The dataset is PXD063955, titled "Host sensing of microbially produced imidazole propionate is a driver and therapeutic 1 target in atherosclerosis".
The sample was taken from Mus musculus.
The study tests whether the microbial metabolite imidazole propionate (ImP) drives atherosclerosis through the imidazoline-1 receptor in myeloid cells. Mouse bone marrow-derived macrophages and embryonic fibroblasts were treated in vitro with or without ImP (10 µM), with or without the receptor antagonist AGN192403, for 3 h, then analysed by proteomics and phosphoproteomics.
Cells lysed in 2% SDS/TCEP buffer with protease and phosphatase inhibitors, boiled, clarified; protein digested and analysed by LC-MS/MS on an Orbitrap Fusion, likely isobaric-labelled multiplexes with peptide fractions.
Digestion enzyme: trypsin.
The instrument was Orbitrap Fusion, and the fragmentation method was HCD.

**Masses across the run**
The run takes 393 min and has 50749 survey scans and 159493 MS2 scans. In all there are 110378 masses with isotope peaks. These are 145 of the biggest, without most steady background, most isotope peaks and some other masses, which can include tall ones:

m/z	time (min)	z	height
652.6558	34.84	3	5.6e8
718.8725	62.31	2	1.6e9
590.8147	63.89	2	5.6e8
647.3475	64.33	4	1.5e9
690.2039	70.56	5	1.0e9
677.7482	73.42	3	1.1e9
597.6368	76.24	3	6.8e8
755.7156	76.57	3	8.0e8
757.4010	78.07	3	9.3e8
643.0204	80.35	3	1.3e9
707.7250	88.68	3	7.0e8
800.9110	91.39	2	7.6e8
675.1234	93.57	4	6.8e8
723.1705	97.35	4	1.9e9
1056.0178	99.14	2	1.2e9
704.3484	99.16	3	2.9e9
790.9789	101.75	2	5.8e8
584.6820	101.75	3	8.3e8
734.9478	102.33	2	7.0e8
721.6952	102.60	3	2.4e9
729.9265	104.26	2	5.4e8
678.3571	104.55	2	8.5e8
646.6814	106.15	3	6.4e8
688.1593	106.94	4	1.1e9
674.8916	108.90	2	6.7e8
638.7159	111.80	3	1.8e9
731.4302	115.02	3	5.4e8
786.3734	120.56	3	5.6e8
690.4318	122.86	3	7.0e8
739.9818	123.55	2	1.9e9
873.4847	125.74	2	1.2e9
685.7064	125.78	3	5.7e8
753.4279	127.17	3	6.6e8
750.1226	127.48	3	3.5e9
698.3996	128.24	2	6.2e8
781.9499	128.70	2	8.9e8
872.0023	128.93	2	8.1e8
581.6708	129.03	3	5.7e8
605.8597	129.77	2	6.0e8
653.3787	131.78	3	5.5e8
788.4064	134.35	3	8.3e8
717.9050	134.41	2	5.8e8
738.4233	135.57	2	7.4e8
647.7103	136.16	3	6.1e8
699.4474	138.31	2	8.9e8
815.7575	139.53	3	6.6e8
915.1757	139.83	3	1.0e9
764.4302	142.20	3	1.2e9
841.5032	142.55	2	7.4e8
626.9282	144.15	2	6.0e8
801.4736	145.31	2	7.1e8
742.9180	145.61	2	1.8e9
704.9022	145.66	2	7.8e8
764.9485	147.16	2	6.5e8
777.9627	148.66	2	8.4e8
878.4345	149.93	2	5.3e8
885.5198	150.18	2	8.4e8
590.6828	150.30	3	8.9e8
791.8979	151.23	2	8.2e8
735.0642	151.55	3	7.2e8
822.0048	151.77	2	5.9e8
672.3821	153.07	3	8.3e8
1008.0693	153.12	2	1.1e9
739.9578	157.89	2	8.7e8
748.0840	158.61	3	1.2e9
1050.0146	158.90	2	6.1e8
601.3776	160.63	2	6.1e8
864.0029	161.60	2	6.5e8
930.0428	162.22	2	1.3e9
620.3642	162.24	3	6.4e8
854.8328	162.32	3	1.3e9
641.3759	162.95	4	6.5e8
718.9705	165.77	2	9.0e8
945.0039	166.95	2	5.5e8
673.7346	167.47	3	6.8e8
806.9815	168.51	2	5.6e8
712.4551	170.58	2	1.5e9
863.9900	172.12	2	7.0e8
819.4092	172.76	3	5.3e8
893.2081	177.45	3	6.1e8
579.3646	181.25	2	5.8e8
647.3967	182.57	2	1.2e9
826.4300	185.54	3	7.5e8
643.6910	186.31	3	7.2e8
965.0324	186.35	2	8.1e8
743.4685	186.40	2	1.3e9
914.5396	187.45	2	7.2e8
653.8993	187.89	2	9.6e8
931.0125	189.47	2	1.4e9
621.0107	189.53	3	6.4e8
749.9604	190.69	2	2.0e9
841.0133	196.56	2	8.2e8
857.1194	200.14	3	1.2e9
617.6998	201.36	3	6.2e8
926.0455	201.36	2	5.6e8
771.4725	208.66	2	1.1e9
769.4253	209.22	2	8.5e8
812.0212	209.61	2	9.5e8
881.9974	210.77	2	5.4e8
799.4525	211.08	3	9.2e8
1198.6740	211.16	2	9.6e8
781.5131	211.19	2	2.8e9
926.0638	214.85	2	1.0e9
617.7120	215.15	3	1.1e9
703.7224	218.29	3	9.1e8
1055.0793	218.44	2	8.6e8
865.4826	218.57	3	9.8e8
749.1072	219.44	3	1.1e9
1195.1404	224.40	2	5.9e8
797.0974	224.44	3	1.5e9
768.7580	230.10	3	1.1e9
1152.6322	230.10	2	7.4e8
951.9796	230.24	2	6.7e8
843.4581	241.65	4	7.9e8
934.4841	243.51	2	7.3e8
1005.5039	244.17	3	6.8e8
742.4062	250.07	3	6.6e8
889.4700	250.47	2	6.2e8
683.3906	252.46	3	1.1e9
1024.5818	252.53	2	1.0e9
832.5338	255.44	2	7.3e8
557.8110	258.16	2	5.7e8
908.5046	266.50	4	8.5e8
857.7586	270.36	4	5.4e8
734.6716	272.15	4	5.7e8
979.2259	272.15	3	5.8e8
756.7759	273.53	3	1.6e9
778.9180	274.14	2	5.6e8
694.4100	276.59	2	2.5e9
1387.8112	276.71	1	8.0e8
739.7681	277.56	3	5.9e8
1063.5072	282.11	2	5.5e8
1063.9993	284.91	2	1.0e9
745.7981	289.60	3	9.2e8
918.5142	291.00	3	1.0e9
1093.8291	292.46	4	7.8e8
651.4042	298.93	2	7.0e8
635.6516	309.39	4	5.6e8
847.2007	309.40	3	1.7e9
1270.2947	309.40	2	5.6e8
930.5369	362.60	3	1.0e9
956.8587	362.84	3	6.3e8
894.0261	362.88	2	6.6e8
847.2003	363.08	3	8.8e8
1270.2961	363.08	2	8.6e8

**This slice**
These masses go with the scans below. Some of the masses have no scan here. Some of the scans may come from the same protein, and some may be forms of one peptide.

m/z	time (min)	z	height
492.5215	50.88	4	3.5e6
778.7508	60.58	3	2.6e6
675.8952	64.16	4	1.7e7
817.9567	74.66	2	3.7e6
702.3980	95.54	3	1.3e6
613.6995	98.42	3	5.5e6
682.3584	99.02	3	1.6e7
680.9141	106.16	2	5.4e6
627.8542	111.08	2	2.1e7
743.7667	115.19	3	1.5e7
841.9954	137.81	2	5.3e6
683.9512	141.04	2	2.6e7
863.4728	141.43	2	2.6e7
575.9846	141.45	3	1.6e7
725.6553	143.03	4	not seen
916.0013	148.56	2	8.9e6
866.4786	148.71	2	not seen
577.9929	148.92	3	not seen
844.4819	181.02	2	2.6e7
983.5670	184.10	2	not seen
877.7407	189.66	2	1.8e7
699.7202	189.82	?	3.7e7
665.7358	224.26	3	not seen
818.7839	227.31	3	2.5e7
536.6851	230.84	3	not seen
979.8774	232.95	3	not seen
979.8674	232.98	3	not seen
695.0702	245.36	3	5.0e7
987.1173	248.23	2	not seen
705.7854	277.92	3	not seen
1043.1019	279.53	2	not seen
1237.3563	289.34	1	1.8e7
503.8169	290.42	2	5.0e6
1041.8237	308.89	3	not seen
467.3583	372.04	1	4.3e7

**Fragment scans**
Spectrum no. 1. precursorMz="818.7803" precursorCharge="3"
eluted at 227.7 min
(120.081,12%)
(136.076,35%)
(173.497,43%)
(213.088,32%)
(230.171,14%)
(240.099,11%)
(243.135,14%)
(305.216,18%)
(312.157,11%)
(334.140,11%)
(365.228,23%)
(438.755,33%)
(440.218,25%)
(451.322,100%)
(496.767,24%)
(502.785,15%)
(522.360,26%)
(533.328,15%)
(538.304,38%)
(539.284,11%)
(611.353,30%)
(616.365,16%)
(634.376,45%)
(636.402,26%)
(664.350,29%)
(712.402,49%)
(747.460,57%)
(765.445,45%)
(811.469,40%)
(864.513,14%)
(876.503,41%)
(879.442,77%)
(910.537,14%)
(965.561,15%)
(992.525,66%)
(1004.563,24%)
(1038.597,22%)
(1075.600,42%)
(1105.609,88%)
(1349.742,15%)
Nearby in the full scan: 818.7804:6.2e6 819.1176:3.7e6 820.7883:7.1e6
Assigned peaks: y1 at 451.322; y2 at 611.353; y3 at 712.402; y4 at 811.469; y5 at 910.537; y7 at 1038.597; y10 at 1349.742; b3 at 664.350; b5 at 879.442; b6 at 992.525; b7 at 1105.609; PD internal at 213.088; PDV internal at 312.157; PDVGA internal at 440.218; PDVGAV internal at 539.284; intact tag at 305.216
Peptide: (tmtpro)-ETESQLLPDVGAVVTC(cam)K(tmtpro)
Certainty: good, 90%
Not ruled out: n/a
Protein: Exosome complex component CSL4 (Exosc1, Q9DAA6)
Another precursor seems to contribute: (tmtpro)-DLTLEQAYSYTVENAK(tmtpro)/3 at m/z 818.44, with y2 at 522.360; b2 at 533.328; b3 at 634.376; y3 at 636.402; b4 at 747.460; y4 at 765.445; y5 at 864.513; b5 at 876.503; y6 at 965.561; b6 at 1004.563; b7 at 1075.600

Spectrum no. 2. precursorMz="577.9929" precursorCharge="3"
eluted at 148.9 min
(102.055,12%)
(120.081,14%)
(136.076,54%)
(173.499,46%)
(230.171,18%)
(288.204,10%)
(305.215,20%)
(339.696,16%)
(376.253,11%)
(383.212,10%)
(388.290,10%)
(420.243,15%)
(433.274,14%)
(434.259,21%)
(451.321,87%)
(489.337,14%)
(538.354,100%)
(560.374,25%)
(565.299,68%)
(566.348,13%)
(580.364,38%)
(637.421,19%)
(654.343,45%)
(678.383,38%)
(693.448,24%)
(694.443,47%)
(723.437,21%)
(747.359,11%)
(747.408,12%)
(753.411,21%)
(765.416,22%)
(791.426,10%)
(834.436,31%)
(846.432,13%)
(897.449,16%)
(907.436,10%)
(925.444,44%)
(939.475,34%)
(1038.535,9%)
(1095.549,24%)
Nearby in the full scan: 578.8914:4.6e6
Assigned peaks: y1 at 451.321; y2 at 538.354; y3 at 637.421; y4 at 694.443; b1 at 434.259; b2 at 565.299; b3 at 678.383; b4 at 765.416; b5 at 925.444; b6 at 1038.535; b7 at 1095.549; b4-H2O at 747.408; b5-H2O at 907.436; a5 at 897.449; imm. E at 102.055; intact tag at 305.215
Peptide: (tmtpro)-EMISC(cam)LGVSK(tmtpro)
Certainty: firm, 99%
Not ruled out: n/a
Protein: DNA repair protein RAD50 (Rad50, P70388)

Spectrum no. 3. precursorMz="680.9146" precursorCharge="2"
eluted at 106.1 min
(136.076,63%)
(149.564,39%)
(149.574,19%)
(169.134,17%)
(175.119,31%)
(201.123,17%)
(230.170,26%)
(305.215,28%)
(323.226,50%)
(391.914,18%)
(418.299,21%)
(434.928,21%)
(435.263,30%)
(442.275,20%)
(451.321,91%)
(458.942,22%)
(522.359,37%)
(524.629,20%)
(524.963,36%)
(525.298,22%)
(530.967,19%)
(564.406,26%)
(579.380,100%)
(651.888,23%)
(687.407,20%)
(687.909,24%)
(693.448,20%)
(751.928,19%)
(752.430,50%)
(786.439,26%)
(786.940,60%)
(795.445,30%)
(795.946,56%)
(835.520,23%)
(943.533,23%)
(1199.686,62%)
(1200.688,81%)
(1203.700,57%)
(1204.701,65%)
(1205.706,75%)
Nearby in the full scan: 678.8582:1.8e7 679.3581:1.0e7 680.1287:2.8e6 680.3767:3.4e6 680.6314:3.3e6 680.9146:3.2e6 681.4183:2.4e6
Assigned peaks: y1 at 175.119; y8 at 943.533; b1 at 418.299; intact tag at 305.215
Peptide: (tmtpro)-LQIATNLQR
Certainty: good, 90%
Not ruled out: n/a
Protein: DNA repair protein RAD50 (Rad50, P70388)

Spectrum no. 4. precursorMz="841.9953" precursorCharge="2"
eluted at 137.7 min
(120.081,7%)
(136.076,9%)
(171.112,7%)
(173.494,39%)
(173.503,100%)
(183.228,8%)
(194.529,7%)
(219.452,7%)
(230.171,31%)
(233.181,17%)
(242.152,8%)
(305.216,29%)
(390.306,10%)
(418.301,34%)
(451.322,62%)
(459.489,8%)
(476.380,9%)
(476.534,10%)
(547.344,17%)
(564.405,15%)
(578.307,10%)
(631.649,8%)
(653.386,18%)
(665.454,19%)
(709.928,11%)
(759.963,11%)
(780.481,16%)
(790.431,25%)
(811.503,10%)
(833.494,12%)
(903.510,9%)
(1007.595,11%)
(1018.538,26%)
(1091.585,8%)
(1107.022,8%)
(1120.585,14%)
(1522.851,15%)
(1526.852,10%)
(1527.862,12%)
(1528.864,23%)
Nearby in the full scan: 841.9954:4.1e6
Assigned peaks: y1 at 451.322; y2 at 564.405; y3 at 665.454; y4 at 780.481; y6 at 1007.595; b1 at 418.301; b2 at 547.344; b4 at 790.431; b5 at 903.510; b6 at 1018.538; a1 at 390.306; prec-NH3 2+ at 833.494; intact tag at 305.216
Peptide: (tmtpro)-LEENIDTIK(tmtpro)
Certainty: firm, 99%
Not ruled out: n/a
Protein: DNA repair protein RAD50 (Rad50, P70388)

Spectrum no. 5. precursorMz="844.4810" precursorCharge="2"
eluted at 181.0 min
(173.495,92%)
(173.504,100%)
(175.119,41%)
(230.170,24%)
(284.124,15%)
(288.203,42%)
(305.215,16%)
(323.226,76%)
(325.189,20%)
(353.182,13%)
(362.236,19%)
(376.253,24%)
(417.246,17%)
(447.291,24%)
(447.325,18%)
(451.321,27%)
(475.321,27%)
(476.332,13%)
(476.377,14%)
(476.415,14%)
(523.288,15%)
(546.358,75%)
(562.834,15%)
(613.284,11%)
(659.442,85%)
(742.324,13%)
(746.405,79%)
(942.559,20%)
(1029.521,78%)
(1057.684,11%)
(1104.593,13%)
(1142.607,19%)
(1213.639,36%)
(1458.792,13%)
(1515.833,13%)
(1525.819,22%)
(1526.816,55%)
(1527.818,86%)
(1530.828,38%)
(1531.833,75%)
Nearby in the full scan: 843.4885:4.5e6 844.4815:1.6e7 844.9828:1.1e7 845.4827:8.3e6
Assigned peaks: y1 at 175.119; y2 at 288.203; y3 at 417.246; y6 at 746.405; y9 at 1029.521; y10 at 1142.607; y11 at 1213.639; b1 at 362.236; b2 at 475.321; b3 at 546.358; b4 at 659.442; b7 at 942.559; a2 at 447.325; PAD internal at 284.124; PADTVE internal at 613.284; intact tag at 305.215
Peptide: (tmtpro)-GIALPADTVEELR
Certainty: firm, 99%
Not ruled out: n/a
Protein: Adenosine deaminase (Ada, P03958)

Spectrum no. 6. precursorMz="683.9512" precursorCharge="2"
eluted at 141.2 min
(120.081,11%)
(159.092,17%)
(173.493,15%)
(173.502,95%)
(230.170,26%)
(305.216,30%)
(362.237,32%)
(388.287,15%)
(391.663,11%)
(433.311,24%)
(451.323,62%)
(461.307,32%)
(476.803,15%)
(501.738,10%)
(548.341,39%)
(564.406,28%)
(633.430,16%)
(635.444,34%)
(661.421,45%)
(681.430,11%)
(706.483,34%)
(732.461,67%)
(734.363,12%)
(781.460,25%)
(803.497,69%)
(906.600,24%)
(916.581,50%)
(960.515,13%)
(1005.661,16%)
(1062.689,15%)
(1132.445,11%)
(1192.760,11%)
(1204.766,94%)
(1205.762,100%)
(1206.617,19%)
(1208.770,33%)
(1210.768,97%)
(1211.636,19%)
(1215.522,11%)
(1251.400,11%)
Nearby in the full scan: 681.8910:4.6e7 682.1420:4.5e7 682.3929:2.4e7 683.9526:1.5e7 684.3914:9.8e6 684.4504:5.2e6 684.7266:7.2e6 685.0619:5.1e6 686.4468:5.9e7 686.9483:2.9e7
Assigned peaks: y1 at 451.323; y2 at 564.406; y3 at 635.444; y4 at 706.483; y6 at 906.600; b1 at 461.307; b2 at 548.341; b3 at 661.421; b4 at 732.461; b5 at 803.497; b6 at 916.581; a1 at 433.311; a3 at 633.430
Peptide: (tmtpro)-RSLAALK(tmtpro)
Certainty: tentative, 60%
Not ruled out: (tmtpro)-SRLAAIK(tmtpro) - speculative, 30%
Different peptides fit this precursor.
Protein: WD repeat-containing protein 7 (Wdr7, Q920I9), if the peptide is right

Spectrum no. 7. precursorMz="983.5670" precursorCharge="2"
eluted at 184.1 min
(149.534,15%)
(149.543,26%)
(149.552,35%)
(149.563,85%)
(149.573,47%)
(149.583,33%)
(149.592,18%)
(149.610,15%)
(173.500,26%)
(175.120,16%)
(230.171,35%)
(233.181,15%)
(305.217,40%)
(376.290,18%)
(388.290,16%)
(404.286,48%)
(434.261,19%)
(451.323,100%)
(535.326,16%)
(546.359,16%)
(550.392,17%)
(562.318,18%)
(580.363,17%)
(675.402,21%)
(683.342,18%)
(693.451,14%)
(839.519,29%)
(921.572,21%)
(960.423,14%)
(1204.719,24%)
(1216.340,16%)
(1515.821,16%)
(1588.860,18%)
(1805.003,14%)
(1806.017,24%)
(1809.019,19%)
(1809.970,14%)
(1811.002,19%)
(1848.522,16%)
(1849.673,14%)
Assigned peaks: y1 at 451.323; y2 at 580.363; y3 at 693.451; y8 at 1204.719; b1 at 434.261; b2 at 562.318; b3 at 675.402; b11 at 1515.821; intact tag at 305.217
Peptide: (tmtpro)-EQISPLETALEK(tmtpro)
Certainty: firm, 99%
Not ruled out: n/a
Protein: DNA repair protein RAD50 (Rad50, P70388)

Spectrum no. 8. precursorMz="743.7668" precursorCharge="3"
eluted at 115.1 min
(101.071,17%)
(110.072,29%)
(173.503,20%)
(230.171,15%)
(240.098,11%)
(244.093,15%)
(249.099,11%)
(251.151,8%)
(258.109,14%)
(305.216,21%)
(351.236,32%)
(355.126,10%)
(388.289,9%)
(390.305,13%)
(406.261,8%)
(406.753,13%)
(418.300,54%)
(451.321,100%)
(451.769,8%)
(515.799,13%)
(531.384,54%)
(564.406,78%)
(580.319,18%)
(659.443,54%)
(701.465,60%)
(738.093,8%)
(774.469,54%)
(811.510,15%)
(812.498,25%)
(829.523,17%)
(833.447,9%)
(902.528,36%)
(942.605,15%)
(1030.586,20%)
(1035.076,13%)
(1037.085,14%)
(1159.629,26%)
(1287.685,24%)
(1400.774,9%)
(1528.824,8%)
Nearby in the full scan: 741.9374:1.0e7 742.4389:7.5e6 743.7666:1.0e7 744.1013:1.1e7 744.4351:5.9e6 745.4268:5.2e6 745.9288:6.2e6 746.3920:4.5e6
Assigned peaks: y1 at 451.321; y2 at 564.406; y3 at 701.465; y3 2+ at 351.236; y4 at 829.523; y5 at 942.605; b1 at 418.300; b2 at 531.384; b3 at 659.443; b4 at 774.469; b5 at 902.528; b6 at 1030.586; b7 at 1159.629; b8 at 1287.685; b9 at 1400.774; b10 at 1528.824; b11 2+ at 833.447; y4-H2O at 811.510; y4-NH3 at 812.498; y4-NH3 2+ at 406.753; a1 at 390.305; prec-NH3 3+ at 738.093; QE-H2O internal at 240.098; QD internal at 244.093; HL internal at 251.151; QE internal at 258.109; imm. Q at 101.071; imm. H at 110.072; intact tag at 305.216
Peptide: (tmtpro)-LIQDQQEQIQHLK(tmtpro)
Certainty: firm, 99%
Not ruled out: n/a
Protein: DNA repair protein RAD50 (Rad50, P70388)

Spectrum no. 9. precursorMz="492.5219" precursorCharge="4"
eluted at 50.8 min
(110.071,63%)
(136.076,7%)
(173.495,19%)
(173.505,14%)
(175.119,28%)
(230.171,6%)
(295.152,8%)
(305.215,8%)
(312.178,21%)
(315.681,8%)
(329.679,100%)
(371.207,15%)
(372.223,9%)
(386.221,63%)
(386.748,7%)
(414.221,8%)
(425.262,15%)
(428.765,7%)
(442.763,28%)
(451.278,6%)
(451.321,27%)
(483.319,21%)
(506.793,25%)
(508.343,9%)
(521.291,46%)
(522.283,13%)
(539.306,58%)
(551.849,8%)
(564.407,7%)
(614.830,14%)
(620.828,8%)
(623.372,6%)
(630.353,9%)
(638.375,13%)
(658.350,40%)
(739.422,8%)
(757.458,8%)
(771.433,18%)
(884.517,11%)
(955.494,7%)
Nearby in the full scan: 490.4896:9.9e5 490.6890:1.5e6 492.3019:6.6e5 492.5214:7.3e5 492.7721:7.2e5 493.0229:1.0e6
Assigned peaks: y1 at 175.119; y2 at 312.178; y3 at 425.262; y4 at 539.306; y5 at 638.375; y6 at 739.422; y8 at 955.494; b2 at 521.291; b3 at 658.350; b3 2+ at 329.679; b4 at 771.433; b4 2+ at 386.221; b5 at 884.517; b5 2+ at 442.763; b6 2+ at 506.793; b8 2+ at 614.830; y2-NH3 at 295.152; y4-NH3 at 522.283; a3 at 630.353; imm. H at 110.071; intact tag at 305.215
Peptide: (tmtpro)-SEHLIQTDTVNLHR
Certainty: firm, 99%
Not ruled out: n/a
Protein: Ras-related protein Rab-9A (Rab9a, Q9R0M6)

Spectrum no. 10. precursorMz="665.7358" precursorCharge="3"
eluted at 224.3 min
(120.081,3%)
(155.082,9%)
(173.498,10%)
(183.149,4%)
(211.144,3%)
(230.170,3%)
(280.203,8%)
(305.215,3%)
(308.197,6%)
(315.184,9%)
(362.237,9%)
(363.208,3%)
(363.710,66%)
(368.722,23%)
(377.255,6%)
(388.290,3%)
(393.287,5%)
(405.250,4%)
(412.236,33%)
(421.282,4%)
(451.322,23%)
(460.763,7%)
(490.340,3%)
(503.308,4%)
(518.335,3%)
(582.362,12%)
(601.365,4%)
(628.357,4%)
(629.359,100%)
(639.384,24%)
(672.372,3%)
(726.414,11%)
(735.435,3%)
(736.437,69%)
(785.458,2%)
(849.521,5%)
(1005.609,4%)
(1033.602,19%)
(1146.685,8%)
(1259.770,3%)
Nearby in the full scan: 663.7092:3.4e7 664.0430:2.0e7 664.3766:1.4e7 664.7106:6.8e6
Assigned peaks: y1 at 451.322; y2 at 582.362; y3 at 639.384; y4 at 736.437; y4 2+ at 368.722; y5 at 849.521; b1 at 362.237; b4 at 629.359; b5 at 726.414; b8 at 1033.602; b9 at 1146.685; b10 at 1259.770; a4 at 601.365; a8 at 1005.609; GP internal at 155.082; PL-CO internal at 183.149; PL internal at 211.144; PPL internal at 308.197; PPPL internal at 405.250; PPLI internal at 421.282; PPPLI internal at 518.335; intact tag at 305.215
Peptide: (tmtpro)-GPP(ox)GPPPLILPGMK(tmtpro)
Certainty: fair, 70%
Not ruled out: something else - speculative, 30%
Protein: Collagen alpha-2(IV) chain (Col4a2, P08122), if the peptide is right

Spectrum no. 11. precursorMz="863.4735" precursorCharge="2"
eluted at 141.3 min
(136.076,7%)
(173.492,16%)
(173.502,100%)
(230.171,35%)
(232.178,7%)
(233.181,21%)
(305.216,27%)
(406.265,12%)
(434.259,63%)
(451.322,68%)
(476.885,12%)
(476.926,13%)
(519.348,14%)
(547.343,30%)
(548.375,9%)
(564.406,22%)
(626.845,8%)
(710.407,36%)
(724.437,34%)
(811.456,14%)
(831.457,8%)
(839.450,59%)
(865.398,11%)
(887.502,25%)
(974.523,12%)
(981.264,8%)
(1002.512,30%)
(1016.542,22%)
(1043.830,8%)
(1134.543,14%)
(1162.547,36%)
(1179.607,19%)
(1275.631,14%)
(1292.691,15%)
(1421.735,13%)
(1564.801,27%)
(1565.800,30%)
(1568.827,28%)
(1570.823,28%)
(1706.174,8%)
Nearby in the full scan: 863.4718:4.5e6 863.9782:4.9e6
Assigned peaks: y1 at 451.322; y2 at 564.406; y3 at 724.437; y4 at 887.502; y5 at 1016.542; y6 at 1179.607; y7 at 1292.691; b1 at 434.259; b2 at 547.343; b3 at 710.407; b4 at 839.450; b5 at 1002.512; b6 at 1162.547; b7 at 1275.631; a1 at 406.265; a2 at 519.348; a4 at 811.456; a5 at 974.523; imm. Y at 136.076; intact tag at 305.216
Peptide: (tmtpro)-ELYEYC(cam)IK(tmtpro)
Certainty: firm, 99%
Not ruled out: n/a
Protein: Protein BUD31 homolog (Bud31, Q6PGH1)

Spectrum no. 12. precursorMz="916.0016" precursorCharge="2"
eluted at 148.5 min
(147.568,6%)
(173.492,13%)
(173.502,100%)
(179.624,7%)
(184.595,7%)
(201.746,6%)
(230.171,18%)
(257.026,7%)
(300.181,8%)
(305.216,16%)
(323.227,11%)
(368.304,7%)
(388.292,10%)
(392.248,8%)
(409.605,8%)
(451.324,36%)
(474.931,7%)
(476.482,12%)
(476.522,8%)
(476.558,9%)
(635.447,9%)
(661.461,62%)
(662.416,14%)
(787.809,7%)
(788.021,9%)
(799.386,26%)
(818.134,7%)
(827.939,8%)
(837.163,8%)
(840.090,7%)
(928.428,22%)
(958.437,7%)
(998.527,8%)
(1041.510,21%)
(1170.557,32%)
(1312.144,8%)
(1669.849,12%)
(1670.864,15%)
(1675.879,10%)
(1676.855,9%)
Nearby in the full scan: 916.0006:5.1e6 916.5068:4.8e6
Assigned peaks: y1 at 451.324; y3 at 661.461; b1 at 392.248; b4 at 799.386; b5 at 928.428; b6 at 1041.510; b7 at 1170.557; intact tag at 305.216
Peptide: (tmtpro)-SYEDELEPLK(tmtpro)
Certainty: firm, 99%
Not ruled out: n/a
Protein: DNA repair protein RAD50 (Rad50, P70388)

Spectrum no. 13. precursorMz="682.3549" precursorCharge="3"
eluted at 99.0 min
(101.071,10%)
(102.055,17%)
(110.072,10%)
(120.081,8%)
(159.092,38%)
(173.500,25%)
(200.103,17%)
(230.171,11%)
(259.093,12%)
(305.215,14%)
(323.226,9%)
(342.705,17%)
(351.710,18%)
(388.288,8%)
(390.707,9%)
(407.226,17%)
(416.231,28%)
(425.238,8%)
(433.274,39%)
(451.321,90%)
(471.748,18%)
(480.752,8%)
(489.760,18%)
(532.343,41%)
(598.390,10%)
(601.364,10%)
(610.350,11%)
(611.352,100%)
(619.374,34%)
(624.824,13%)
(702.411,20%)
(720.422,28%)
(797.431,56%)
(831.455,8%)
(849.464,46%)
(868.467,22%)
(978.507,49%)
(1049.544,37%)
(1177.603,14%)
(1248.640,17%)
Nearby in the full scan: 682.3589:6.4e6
Assigned peaks: y1 at 451.321; y2 at 611.352; y3 at 797.431; y4 at 868.467; b1 at 433.274; b2 at 532.343; b3 at 619.374; b4 at 720.422; b5 at 849.464; b6 at 978.507; b7 at 1049.544; b8 at 1177.603; b9 at 1248.640; y3-NH3 2+ at 390.707; b3-H2O at 601.364; b4-H2O at 702.411; b5-H2O at 831.455; AQ internal at 200.103; EE internal at 259.093; imm. Q at 101.071; imm. E at 102.055; imm. W at 159.092; intact tag at 305.215
Peptide: (tmtpro)-QVSTEEAQAWC(cam)K(tmtpro)
Certainty: good, 90%
Not ruled out: n/a
Protein: Ras-related protein Rab-9A (Rab9a, Q9R0M6)

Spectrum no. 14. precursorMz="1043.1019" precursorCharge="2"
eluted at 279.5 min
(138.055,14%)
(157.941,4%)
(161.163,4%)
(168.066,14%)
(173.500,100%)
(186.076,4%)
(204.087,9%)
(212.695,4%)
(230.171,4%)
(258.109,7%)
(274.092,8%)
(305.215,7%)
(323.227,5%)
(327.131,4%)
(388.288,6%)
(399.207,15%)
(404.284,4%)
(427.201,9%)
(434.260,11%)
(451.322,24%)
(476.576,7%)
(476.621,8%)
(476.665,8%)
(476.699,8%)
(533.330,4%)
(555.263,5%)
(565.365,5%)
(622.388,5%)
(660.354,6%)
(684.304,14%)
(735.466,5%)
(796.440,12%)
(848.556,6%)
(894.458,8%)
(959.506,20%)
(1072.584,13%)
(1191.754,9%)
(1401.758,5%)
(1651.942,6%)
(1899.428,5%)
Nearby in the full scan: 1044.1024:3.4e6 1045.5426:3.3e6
Assigned peaks: y1 at 451.322; y2 at 565.365; y3 at 622.388; y4 at 735.466; y5 at 848.556; y8 at 1191.754; y12 at 1651.942; b1 at 434.260; b3 at 660.354; b5 at 894.458; intact tag at 305.215
Peptide: (tmtpro)-EPESFPFVILGNK(tmtpro)
Certainty: firm, 99%
Not ruled out: n/a
Protein: Ras-related protein Rab-9A (Rab9a, Q9R0M6)

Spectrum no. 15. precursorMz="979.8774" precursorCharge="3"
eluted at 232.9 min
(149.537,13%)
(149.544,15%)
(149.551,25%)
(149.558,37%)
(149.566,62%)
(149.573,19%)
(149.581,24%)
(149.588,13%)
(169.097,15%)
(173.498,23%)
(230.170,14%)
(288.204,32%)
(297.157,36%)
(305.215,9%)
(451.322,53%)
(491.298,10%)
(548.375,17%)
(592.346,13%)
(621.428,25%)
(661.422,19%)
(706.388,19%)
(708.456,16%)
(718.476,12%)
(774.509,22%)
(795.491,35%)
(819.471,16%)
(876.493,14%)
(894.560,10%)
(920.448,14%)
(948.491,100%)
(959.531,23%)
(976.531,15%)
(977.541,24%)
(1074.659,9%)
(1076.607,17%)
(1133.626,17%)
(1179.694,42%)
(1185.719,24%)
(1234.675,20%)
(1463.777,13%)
Assigned peaks: y1 at 451.322; y3 at 621.428; y4 at 708.456; y5 at 795.491; y6 at 894.560; y9 at 1179.694; b1 at 491.298; b2 at 592.346; b3 at 706.388; b4 at 819.471; b5 at 876.493; b6 at 977.541; b7 at 1076.607; b8 at 1133.626; b9 at 1234.675; b6-H2O at 959.531; PAQ internal at 297.157; intact tag at 305.215
Peptide: (tmtpro)-WTNLGTVGTPMPAQPSTVSSGLK(tmtpro)
Certainty: good, 90%
Not ruled out: n/a
Protein: Amyloid beta A4 precursor protein-binding family B member 1-interacting protein (Apbb1ip, Q8R5A3)

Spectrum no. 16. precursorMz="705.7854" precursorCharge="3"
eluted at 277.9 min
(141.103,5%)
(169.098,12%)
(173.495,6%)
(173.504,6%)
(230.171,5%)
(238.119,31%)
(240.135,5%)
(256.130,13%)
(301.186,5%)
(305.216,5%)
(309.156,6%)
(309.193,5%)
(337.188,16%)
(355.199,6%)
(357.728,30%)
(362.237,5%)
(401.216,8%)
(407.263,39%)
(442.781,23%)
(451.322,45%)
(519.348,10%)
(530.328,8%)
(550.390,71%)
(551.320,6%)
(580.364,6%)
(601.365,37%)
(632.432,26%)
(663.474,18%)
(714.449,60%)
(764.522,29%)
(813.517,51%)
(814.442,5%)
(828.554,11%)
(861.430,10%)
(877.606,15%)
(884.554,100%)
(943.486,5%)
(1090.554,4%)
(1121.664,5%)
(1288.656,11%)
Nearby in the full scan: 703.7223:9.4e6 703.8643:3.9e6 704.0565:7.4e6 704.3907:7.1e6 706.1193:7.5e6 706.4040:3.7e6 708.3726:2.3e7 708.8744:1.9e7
Assigned peaks: y1 at 451.322; y2 at 550.390; y3 at 663.474; y4 at 764.522; y5 at 877.606; b1 at 362.237; b3 at 530.328; b4 at 601.365; b5 at 714.449; b6 at 813.517; b7 at 884.554; b10-H2O at 1121.664; PA-CO internal at 141.103; PA internal at 169.098; PAS-H2O internal at 238.119; PAA internal at 240.135; PAS internal at 256.130; PASV internal at 355.199; intact tag at 305.216
Peptide: (tmtpro)-GPAALVAPASVITIVK(tmtpro)
Certainty: firm, 99%
Not ruled out: n/a
Protein: Transcription factor MafF (Maff, O54791)

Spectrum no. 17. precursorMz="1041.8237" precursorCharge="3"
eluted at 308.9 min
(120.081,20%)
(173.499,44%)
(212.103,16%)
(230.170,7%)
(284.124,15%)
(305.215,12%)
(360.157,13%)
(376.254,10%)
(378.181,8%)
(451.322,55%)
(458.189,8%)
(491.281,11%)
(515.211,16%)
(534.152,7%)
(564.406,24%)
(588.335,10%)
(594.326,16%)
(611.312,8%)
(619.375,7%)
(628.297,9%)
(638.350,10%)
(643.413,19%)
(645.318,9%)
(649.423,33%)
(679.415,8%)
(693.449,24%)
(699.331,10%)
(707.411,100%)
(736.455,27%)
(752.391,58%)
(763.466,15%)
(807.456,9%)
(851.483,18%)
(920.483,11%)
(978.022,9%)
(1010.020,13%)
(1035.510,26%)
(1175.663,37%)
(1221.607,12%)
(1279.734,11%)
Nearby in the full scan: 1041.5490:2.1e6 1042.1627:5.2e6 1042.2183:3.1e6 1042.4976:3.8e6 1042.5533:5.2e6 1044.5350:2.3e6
Assigned peaks: y1 at 451.322; y2 at 564.406; y3 at 693.449; y8 at 1279.734; b1 at 376.254; b2 at 491.281; b3 at 638.350; b4 at 752.391; b6 at 920.483; b7 at 1035.510; PAD internal at 284.124; DPF internal at 360.157; C(cam)EED internal at 534.152; imm. F at 120.081; intact tag at 305.215
Peptide: (tmtpro)-ADFNPADFEC(cam)EEDPFDNLELK(tmtpro)
Certainty: good, 90%
Not ruled out: n/a
Protein: Ubiquitin-associated protein 1 (Ubap1, Q8BH48)
Another precursor seems to contribute: (tmtpro)-AM(ox)ALPSSGEGLAFFTFPNIDSPTK(tmtpro)/3 at m/z 1041.55, with b3 at 594.326; y3 at 649.423; b4 at 707.411; y4 at 736.455; y5 at 851.483; y8 at 1175.663

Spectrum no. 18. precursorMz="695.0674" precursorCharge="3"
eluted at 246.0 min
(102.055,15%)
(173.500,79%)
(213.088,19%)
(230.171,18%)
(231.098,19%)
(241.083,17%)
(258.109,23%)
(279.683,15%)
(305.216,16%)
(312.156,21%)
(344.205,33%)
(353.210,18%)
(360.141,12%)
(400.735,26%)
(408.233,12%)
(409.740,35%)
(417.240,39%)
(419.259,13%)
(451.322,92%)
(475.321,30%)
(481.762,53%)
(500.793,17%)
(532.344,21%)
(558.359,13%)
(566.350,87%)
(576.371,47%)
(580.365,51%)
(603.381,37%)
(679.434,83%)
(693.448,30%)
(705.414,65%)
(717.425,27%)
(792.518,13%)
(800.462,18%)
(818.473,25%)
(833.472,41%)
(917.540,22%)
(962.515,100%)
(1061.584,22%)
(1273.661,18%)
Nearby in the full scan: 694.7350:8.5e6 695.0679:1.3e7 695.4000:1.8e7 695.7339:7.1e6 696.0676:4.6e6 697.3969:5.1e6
Assigned peaks: y1 at 451.322; y2 at 566.350; y3 at 679.434; y4 at 792.518; b2 at 475.321; b3 at 576.371; b4 at 705.414; b5 at 833.472; b6 at 962.515; b7 at 1061.584; b3-H2O at 558.359; b9-H2O at 1273.661; TE-H2O internal at 213.088; TE internal at 231.098; EQ internal at 258.109; imm. E at 102.055; intact tag at 305.216
Peptide: (tmtpro)-GLTEQEVETILDK(tmtpro)
Certainty: firm, 99%
Not ruled out: n/a
Protein: Cullin-3 (Cul3, Q9JLV5)
Another precursor seems to contribute: (tmtpro)-NLANTVTEEILEK(tmtpro)/3 at m/z 694.74, with b2 at 532.344; y2 at 580.365; b3 at 603.381; y3 at 693.448; b4 at 717.425; b5 at 818.473; b6 at 917.540

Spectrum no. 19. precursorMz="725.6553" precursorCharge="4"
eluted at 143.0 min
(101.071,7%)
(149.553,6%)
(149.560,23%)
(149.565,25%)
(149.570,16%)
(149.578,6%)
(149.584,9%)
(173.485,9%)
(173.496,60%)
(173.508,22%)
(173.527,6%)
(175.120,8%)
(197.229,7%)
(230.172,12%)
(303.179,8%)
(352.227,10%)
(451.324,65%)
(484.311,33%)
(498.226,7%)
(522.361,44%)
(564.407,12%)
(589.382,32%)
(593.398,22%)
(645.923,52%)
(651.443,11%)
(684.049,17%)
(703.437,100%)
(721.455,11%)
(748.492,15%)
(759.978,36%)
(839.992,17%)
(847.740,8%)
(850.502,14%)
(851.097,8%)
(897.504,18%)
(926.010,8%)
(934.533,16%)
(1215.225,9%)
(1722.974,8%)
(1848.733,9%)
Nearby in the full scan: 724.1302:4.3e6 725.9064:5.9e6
Assigned peaks: y1 at 451.324; y2 at 522.361; y3 at 593.398; y4 at 721.455; y5 at 850.502; b3 2+ at 484.311; b5 2+ at 589.382; b6 2+ at 645.923; b7 2+ at 703.437; b8 2+ at 759.978; b9 2+ at 839.992; b10 2+ at 897.504; b11 2+ at 926.010; imm. Q at 101.071
Peptide: (tmtpro)-EK(tmtpro)TPLIDLC(cam)DGQAEQAAK(tmtpro)
Certainty: firm, 99%
Not ruled out: n/a
Protein: Constitutive coactivator of PPAR-gamma-like protein 1 (FAM120A, Q6A0A9)

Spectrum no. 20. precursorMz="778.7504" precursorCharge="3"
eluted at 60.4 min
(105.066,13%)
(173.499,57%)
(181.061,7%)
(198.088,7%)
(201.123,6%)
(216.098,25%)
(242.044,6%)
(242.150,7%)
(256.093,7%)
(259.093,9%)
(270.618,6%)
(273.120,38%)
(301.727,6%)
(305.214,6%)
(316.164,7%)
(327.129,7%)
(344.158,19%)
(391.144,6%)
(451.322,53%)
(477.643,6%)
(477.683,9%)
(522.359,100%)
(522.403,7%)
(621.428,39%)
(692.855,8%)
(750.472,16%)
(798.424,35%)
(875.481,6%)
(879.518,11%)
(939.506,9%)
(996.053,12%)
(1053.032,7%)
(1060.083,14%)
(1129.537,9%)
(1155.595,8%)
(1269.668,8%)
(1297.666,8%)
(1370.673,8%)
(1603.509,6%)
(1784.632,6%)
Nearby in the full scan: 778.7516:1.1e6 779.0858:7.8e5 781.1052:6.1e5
Assigned peaks: y1 at 451.322; y2 at 522.359; y3 at 621.428; y4 at 750.472; y5 at 879.518; y14 2+ at 875.481; y15 2+ at 939.506; y16 2+ at 996.053; y18 2+ at 1060.083; b2 at 216.098; b3 at 273.120; b4 at 344.158; b8 at 798.424; b11 at 1155.595; b13 at 1297.666; b14 2+ at 692.855; b2-H2O at 198.088; b3-NH3 at 256.093; b4-NH3 at 327.129; a4 at 316.164; a13 at 1269.668; IQ internal at 242.150; EE internal at 259.093; intact tag at 305.214
Peptide: SQGAIQGRPPYAASAEEVAK(tmtpro)
Certainty: firm, 99%
Not ruled out: n/a
Protein: Constitutive coactivator of PPAR-gamma-like protein 1 (FAM120A, Q6A0A9)

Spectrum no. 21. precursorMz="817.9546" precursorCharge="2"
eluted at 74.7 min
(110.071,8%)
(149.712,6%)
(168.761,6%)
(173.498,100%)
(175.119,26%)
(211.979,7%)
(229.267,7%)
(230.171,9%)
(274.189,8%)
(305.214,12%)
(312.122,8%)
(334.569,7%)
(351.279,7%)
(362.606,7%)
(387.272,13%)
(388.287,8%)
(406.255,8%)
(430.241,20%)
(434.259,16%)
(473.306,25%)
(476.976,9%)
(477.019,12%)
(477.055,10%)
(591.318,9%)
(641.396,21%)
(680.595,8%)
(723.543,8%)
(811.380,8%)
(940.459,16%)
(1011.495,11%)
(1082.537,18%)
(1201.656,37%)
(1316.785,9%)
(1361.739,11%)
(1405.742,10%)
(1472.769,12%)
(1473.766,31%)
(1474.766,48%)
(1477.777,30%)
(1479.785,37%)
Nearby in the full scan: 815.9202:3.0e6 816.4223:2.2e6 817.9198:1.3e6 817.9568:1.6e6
Assigned peaks: y1 at 175.119; y2 at 274.189; y3 at 387.272; y11 at 1201.656; b1 at 434.259; b10 at 1361.739; intact tag at 305.214
Peptide: (tmtpro)-EAQLASSQEIVR
Certainty: good, 90%
Not ruled out: n/a
Protein: DNA repair protein RAD50 (Rad50, P70388)

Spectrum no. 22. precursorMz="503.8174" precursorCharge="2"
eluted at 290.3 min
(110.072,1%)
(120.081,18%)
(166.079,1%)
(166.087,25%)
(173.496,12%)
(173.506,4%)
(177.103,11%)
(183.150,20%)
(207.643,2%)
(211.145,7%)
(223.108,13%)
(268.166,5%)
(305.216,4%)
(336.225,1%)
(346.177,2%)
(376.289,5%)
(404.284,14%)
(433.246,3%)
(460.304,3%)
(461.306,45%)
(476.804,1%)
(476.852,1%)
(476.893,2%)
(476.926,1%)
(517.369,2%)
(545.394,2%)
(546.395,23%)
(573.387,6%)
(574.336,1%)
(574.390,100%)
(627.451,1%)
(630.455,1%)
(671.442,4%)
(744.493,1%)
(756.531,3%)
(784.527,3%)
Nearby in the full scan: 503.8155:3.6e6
Assigned peaks: y1 at 166.087; y2 at 223.108; y4 at 433.246; b1 at 404.284; b2 at 461.306; b3 at 574.390; b4 at 671.442; b5 at 784.527; a1 at 376.289; a3 at 546.395; a5 at 756.531; LP-CO internal at 183.150; LP internal at 211.145; GLP internal at 268.166; imm. F at 120.081; intact tag at 305.216
Peptide: (tmtpro)-VGLPIGF
Certainty: firm, 99%
Not ruled out: n/a
Protein: Ubiquitin-associated protein 1 (Ubap1, Q8BH48)

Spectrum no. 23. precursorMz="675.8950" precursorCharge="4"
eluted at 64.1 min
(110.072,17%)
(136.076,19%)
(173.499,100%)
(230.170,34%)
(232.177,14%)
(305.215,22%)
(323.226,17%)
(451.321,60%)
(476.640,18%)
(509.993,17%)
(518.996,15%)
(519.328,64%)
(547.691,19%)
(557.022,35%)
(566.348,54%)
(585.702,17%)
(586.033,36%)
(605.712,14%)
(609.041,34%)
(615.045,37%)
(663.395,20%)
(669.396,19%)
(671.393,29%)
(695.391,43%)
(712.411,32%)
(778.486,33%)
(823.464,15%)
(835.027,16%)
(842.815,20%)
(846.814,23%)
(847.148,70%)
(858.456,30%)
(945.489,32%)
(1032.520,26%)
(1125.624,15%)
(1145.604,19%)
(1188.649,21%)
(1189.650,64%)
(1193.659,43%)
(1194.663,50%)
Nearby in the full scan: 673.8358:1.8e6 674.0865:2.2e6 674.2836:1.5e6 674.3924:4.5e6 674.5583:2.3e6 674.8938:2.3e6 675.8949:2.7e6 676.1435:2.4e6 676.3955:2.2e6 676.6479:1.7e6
Assigned peaks: y1 at 451.321; y2 at 566.348; y3 at 695.391; y4 at 858.456; y5 at 945.489; y6 at 1032.520; y7 at 1145.604; b4 3+ at 476.640; b5 2+ at 778.486; b5 3+ at 519.328; b6 2+ at 835.027; b6 3+ at 557.022; b7 3+ at 586.033; b8 3+ at 615.045; b9 3+ at 669.396; b10 3+ at 712.411; b11 2+ at 1125.624; prec-H2O 4+ at 671.393; imm. Y at 136.076; intact tag at 305.215
Peptide: (tmtpro)-K(tmtpro)K(tmtpro)EEQLSSYEDK(tmtpro)
Certainty: firm, 99%
Not ruled out: n/a
Protein: DNA repair protein RAD50 (Rad50, P70388)

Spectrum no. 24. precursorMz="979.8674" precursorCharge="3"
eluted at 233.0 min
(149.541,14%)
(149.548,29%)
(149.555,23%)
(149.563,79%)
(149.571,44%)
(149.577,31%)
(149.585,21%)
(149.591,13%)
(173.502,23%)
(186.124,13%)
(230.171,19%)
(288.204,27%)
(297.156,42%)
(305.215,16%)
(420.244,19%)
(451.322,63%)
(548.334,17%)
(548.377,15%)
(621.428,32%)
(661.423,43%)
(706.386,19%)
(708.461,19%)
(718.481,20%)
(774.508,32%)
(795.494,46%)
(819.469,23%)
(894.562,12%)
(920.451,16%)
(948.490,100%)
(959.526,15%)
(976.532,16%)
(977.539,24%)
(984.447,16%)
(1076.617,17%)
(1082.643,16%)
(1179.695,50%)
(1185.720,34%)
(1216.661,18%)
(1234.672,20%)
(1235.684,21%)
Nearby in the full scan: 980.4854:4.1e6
Same precursor as scan 15 and at about the same time. The peaks in common include scan 15's b7, b9, y1, y3, y4, y5, y6 and y9.
Assigned peaks: y1 at 451.322; y3 at 621.428; y4 at 708.461; y5 at 795.494; y6 at 894.562; y8 at 1082.643; y9 at 1179.695; b3 at 706.386; b4 at 819.469; b6 at 977.539; b7 at 1076.617; b9 at 1234.672; b6-H2O at 959.526; b9-H2O at 1216.661; PAQ internal at 297.156; intact tag at 305.215; b9 iso1 at 1235.684
Peptide: (tmtpro)-WTNLGTVGTPMPAQPSTVSSGLK(tmtpro)
Certainty: firm, 99%
Not ruled out: n/a
Protein: Amyloid beta A4 precursor protein-binding family B member 1-interacting protein (Apbb1ip, Q8R5A3)

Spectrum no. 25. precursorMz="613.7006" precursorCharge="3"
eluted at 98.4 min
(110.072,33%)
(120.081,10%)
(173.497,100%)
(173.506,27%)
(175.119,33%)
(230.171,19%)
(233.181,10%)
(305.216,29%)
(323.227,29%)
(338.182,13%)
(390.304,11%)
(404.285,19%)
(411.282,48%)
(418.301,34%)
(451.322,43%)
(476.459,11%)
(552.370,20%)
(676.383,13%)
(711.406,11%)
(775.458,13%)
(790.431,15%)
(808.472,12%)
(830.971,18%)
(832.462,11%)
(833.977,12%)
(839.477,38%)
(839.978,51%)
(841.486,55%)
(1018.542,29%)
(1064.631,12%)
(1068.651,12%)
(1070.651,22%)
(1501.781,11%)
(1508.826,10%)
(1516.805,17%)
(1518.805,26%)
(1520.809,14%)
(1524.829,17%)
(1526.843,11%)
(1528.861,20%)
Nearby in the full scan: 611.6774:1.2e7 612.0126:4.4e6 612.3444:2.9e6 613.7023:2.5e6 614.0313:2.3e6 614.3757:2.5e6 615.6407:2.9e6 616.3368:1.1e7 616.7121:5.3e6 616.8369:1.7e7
Relative to scan 4, the neutral mass is about 156.10 Da heavier. The peaks in common include scan 4's b1, b4 and b6.
Assigned peaks: y1 at 175.119; y4 2+ at 411.282; y9 2+ at 711.406; b1 at 418.301; b3 at 676.383; b4 at 790.431; b6 at 1018.542; a1 at 390.304; intact tag at 305.216
Peptide: (tmtpro)-LEENIDTIK(tmtpro)R
Certainty: firm, 98%
Not ruled out: n/a
Protein: DNA repair protein RAD50 (Rad50, P70388)

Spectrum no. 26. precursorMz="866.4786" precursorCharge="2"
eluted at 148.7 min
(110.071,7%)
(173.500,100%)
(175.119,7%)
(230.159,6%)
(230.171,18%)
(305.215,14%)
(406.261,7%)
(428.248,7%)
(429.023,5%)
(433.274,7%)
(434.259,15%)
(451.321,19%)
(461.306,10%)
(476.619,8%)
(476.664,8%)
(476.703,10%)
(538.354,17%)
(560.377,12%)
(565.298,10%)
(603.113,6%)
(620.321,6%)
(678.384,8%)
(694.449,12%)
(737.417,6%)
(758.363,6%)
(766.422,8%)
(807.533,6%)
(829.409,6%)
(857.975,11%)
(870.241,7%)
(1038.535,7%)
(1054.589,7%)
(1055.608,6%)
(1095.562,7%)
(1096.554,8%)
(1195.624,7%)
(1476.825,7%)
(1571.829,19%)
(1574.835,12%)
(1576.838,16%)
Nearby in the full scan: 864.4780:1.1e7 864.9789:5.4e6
Same neutral mass as scan 2, in a different charge state and at about the same time. Recurring here: that scan's b1, b2, b3, b6, b7, y1, y2 and y4.
Assigned peaks: y1 at 451.321; y2 at 538.354; y4 at 694.449; y5 at 807.533; y7 at 1054.589; b1 at 434.259; b2 at 565.298; b3 at 678.384; b6 at 1038.535; b7 at 1095.562; a1 at 406.261; prec-NH3 2+ at 857.975; intact tag at 305.215
Peptide: (tmtpro)-EMISC(cam)LGVSK(tmtpro)
Certainty: good, 90%
Not ruled out: n/a
Protein: DNA repair protein RAD50 (Rad50, P70388)

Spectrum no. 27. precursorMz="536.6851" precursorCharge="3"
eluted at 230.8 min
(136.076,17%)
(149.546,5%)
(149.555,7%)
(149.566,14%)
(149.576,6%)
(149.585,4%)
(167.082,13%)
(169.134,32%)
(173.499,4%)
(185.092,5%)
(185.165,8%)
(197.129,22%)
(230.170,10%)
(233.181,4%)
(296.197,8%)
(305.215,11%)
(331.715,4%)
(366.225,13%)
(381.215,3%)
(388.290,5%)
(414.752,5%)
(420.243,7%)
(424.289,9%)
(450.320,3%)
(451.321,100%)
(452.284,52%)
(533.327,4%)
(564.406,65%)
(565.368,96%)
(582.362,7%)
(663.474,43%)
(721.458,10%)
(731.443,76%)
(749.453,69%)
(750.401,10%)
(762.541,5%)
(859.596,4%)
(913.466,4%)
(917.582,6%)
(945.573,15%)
Assigned peaks: y1 at 451.321; y2 at 564.406; y3 at 663.474; y4 at 762.541; y5 at 859.596; b1 at 452.284; b2 at 565.368; b4 at 749.453; b6 at 945.573; b4-H2O at 731.443; a1 at 424.289; a4 at 721.458; a6 at 917.582; PS-H2O internal at 167.082; PV-CO internal at 169.134; PS internal at 185.092; PV internal at 197.129; PVV internal at 296.197; PSPV internal at 381.215; intact tag at 305.215
Peptide: (tmtpro)-FLPSPVVIK(tmtpro)
Certainty: firm, 99%
Not ruled out: n/a
Protein: Cullin-3 (Cul3, Q9JLV5)

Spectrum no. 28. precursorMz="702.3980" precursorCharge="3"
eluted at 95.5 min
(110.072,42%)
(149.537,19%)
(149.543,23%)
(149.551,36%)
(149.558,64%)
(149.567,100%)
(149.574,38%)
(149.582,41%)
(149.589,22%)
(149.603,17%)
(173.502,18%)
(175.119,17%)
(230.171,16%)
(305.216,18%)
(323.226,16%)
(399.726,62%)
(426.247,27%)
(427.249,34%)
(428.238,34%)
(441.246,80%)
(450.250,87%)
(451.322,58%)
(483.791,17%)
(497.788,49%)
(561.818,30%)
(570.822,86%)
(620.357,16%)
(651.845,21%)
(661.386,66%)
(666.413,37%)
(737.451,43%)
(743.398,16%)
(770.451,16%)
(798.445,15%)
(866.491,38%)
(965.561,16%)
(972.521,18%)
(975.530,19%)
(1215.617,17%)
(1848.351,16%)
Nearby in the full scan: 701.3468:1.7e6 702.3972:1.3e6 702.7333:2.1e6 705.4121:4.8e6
Assigned peaks: y1 at 451.322; y3 at 666.413; y4 at 737.451; y5 at 866.491; y6 at 965.561; b3 at 661.386; b4 at 798.445; b4 2+ at 399.726; b5 2+ at 450.250; b7 2+ at 570.822; b8 2+ at 620.357; b5-H2O 2+ at 441.246; b6-H2O 2+ at 497.788; b7-H2O 2+ at 561.818; a4 at 770.451; imm. H at 110.072; intact tag at 305.216
Peptide: (tmtpro)-NIEHTLQVEASQK(tmtpro)
Certainty: firm, 99%
Not ruled out: n/a
Protein: Serine hydrolase-like protein (Serhl, Q9EPB5)

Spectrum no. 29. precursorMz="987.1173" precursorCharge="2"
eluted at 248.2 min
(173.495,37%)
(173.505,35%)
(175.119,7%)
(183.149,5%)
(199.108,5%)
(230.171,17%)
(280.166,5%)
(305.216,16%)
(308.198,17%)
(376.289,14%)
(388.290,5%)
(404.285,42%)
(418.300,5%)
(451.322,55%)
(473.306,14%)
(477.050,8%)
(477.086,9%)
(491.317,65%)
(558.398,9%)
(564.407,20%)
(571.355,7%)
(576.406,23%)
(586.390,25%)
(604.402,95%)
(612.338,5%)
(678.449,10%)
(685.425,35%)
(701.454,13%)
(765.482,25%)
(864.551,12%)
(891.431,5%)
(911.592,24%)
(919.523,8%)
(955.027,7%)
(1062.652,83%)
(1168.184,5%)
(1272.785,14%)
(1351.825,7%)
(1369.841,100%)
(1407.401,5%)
Assigned peaks: y1 at 451.322; y2 at 564.407; y3 at 678.449; y4 at 765.482; y5 at 864.551; y7 at 1062.652; y9 at 1272.785; y10 at 1369.841; y10 2+ at 685.425; b1 at 404.285; b2 at 491.317; b3 at 604.402; b4 at 701.454; b6 at 911.592; y10-H2O at 1351.825; b2-H2O at 473.306; b3-H2O at 586.390; a1 at 376.289; a3 at 576.406; PT internal at 199.108; LPP internal at 308.198; PTVSNI internal at 612.338; intact tag at 305.216
Peptide: (tmtpro)-VSLPPIPTVSNIK(tmtpro)
Certainty: firm, 99%
Not ruled out: n/a
Protein: Ubiquitin-associated protein 1 (Ubap1, Q8BH48)

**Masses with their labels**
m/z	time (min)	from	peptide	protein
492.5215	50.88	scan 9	(tmtpro)-SEHLIQTDTVNLHR	Rab9a
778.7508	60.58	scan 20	SQGAIQGRPPYAASAEEVAK(tmtpro)	FAM120A
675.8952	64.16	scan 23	(tmtpro)-K(tmtpro)K(tmtpro)EEQLSSYEDK(tmtpro)	Rad50
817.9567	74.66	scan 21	(tmtpro)-EAQLASSQEIVR	Rad50
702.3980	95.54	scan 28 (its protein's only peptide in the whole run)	(tmtpro)-NIEHTLQVEASQK(tmtpro)	Serhl (rests on one peptide)
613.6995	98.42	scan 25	(tmtpro)-LEENIDTIK(tmtpro)R	Rad50
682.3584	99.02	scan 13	(tmtpro)-QVSTEEAQAWC(cam)K(tmtpro)	Rab9a
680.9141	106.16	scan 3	(tmtpro)-LQIATNLQR	Rad50
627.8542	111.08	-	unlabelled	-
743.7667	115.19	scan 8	(tmtpro)-LIQDQQEQIQHLK(tmtpro)	Rad50
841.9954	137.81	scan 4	(tmtpro)-LEENIDTIK(tmtpro)	Rad50
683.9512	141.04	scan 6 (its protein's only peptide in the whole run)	(tmtpro)-RSLAALK(tmtpro) (uncertain)	Wdr7, if the peptide is right (rests on one peptide)
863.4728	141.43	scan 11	(tmtpro)-ELYEYC(cam)IK(tmtpro)	Bud31
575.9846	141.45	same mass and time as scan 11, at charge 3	(tmtpro)-ELYEYC(cam)IK(tmtpro)	Bud31
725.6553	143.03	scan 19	(tmtpro)-EK(tmtpro)TPLIDLC(cam)DGQAEQAAK(tmtpro)	FAM120A
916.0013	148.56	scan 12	(tmtpro)-SYEDELEPLK(tmtpro)	Rad50
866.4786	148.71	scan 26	(tmtpro)-EMISC(cam)LGVSK(tmtpro)	Rad50
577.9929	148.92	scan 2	(tmtpro)-EMISC(cam)LGVSK(tmtpro)	Rad50
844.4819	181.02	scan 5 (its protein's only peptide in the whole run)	(tmtpro)-GIALPADTVEELR	Ada (rests on one peptide)
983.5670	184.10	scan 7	(tmtpro)-EQISPLETALEK(tmtpro)	Rad50
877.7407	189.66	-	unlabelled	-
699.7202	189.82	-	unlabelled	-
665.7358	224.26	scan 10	(tmtpro)-GPP(ox)GPPPLILPGMK(tmtpro) (uncertain)	Col4a2, if the peptide is right
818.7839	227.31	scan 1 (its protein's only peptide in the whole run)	(tmtpro)-ETESQLLPDVGAVVTC(cam)K(tmtpro)	Exosc1 (rests on one peptide)
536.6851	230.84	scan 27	(tmtpro)-FLPSPVVIK(tmtpro)	Cul3
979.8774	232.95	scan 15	(tmtpro)-WTNLGTVGTPMPAQPSTVSSGLK(tmtpro)	Apbb1ip
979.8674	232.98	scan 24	(tmtpro)-WTNLGTVGTPMPAQPSTVSSGLK(tmtpro)	Apbb1ip
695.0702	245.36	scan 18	(tmtpro)-GLTEQEVETILDK(tmtpro)	Cul3
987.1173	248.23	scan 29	(tmtpro)-VSLPPIPTVSNIK(tmtpro)	Ubap1
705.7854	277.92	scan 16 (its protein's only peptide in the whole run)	(tmtpro)-GPAALVAPASVITIVK(tmtpro)	Maff (rests on one peptide)
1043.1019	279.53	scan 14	(tmtpro)-EPESFPFVILGNK(tmtpro)	Rab9a
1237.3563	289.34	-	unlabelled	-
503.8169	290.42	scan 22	(tmtpro)-VGLPIGF	Ubap1
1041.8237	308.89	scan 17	(tmtpro)-ADFNPADFEC(cam)EEDPFDNLELK(tmtpro)	Ubap1
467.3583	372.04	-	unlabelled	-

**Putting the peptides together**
- Scans 2, 3, 4, 7, 8, 12, 21, 23, 25 and 26: 9 peptides of DNA repair protein RAD50 (Rad50, P70388). These scans cover residues 139-148, 231-252, 617-628, 852-864, 875-883, 910-921 and 1060-1069 of its 1312 residues.
- Scans 9, 13 and 14: 3 peptides of Ras-related protein Rab-9A (Rab9a, Q9R0M6). These scans cover residues 113-125, 132-143 and 179-192 of its 201 residues.
- Scans 17, 22 and 29: 3 peptides of Ubiquitin-associated protein 1 (Ubap1, Q8BH48). These scans cover residues 34-40, 152-172 and 252-264 of its 502 residues.
- Scans 18 and 27: 2 peptides of Cullin-3 (Cul3, Q9JLV5). These scans cover residues 402-414 and 734-742 of its 768 residues.
- Scans 19 and 20: 2 peptides of Constitutive coactivator of PPAR-gamma-like protein 1 (FAM120A, Q6A0A9). These scans cover residues 815-832 and 1008-1027 of its 1112 residues.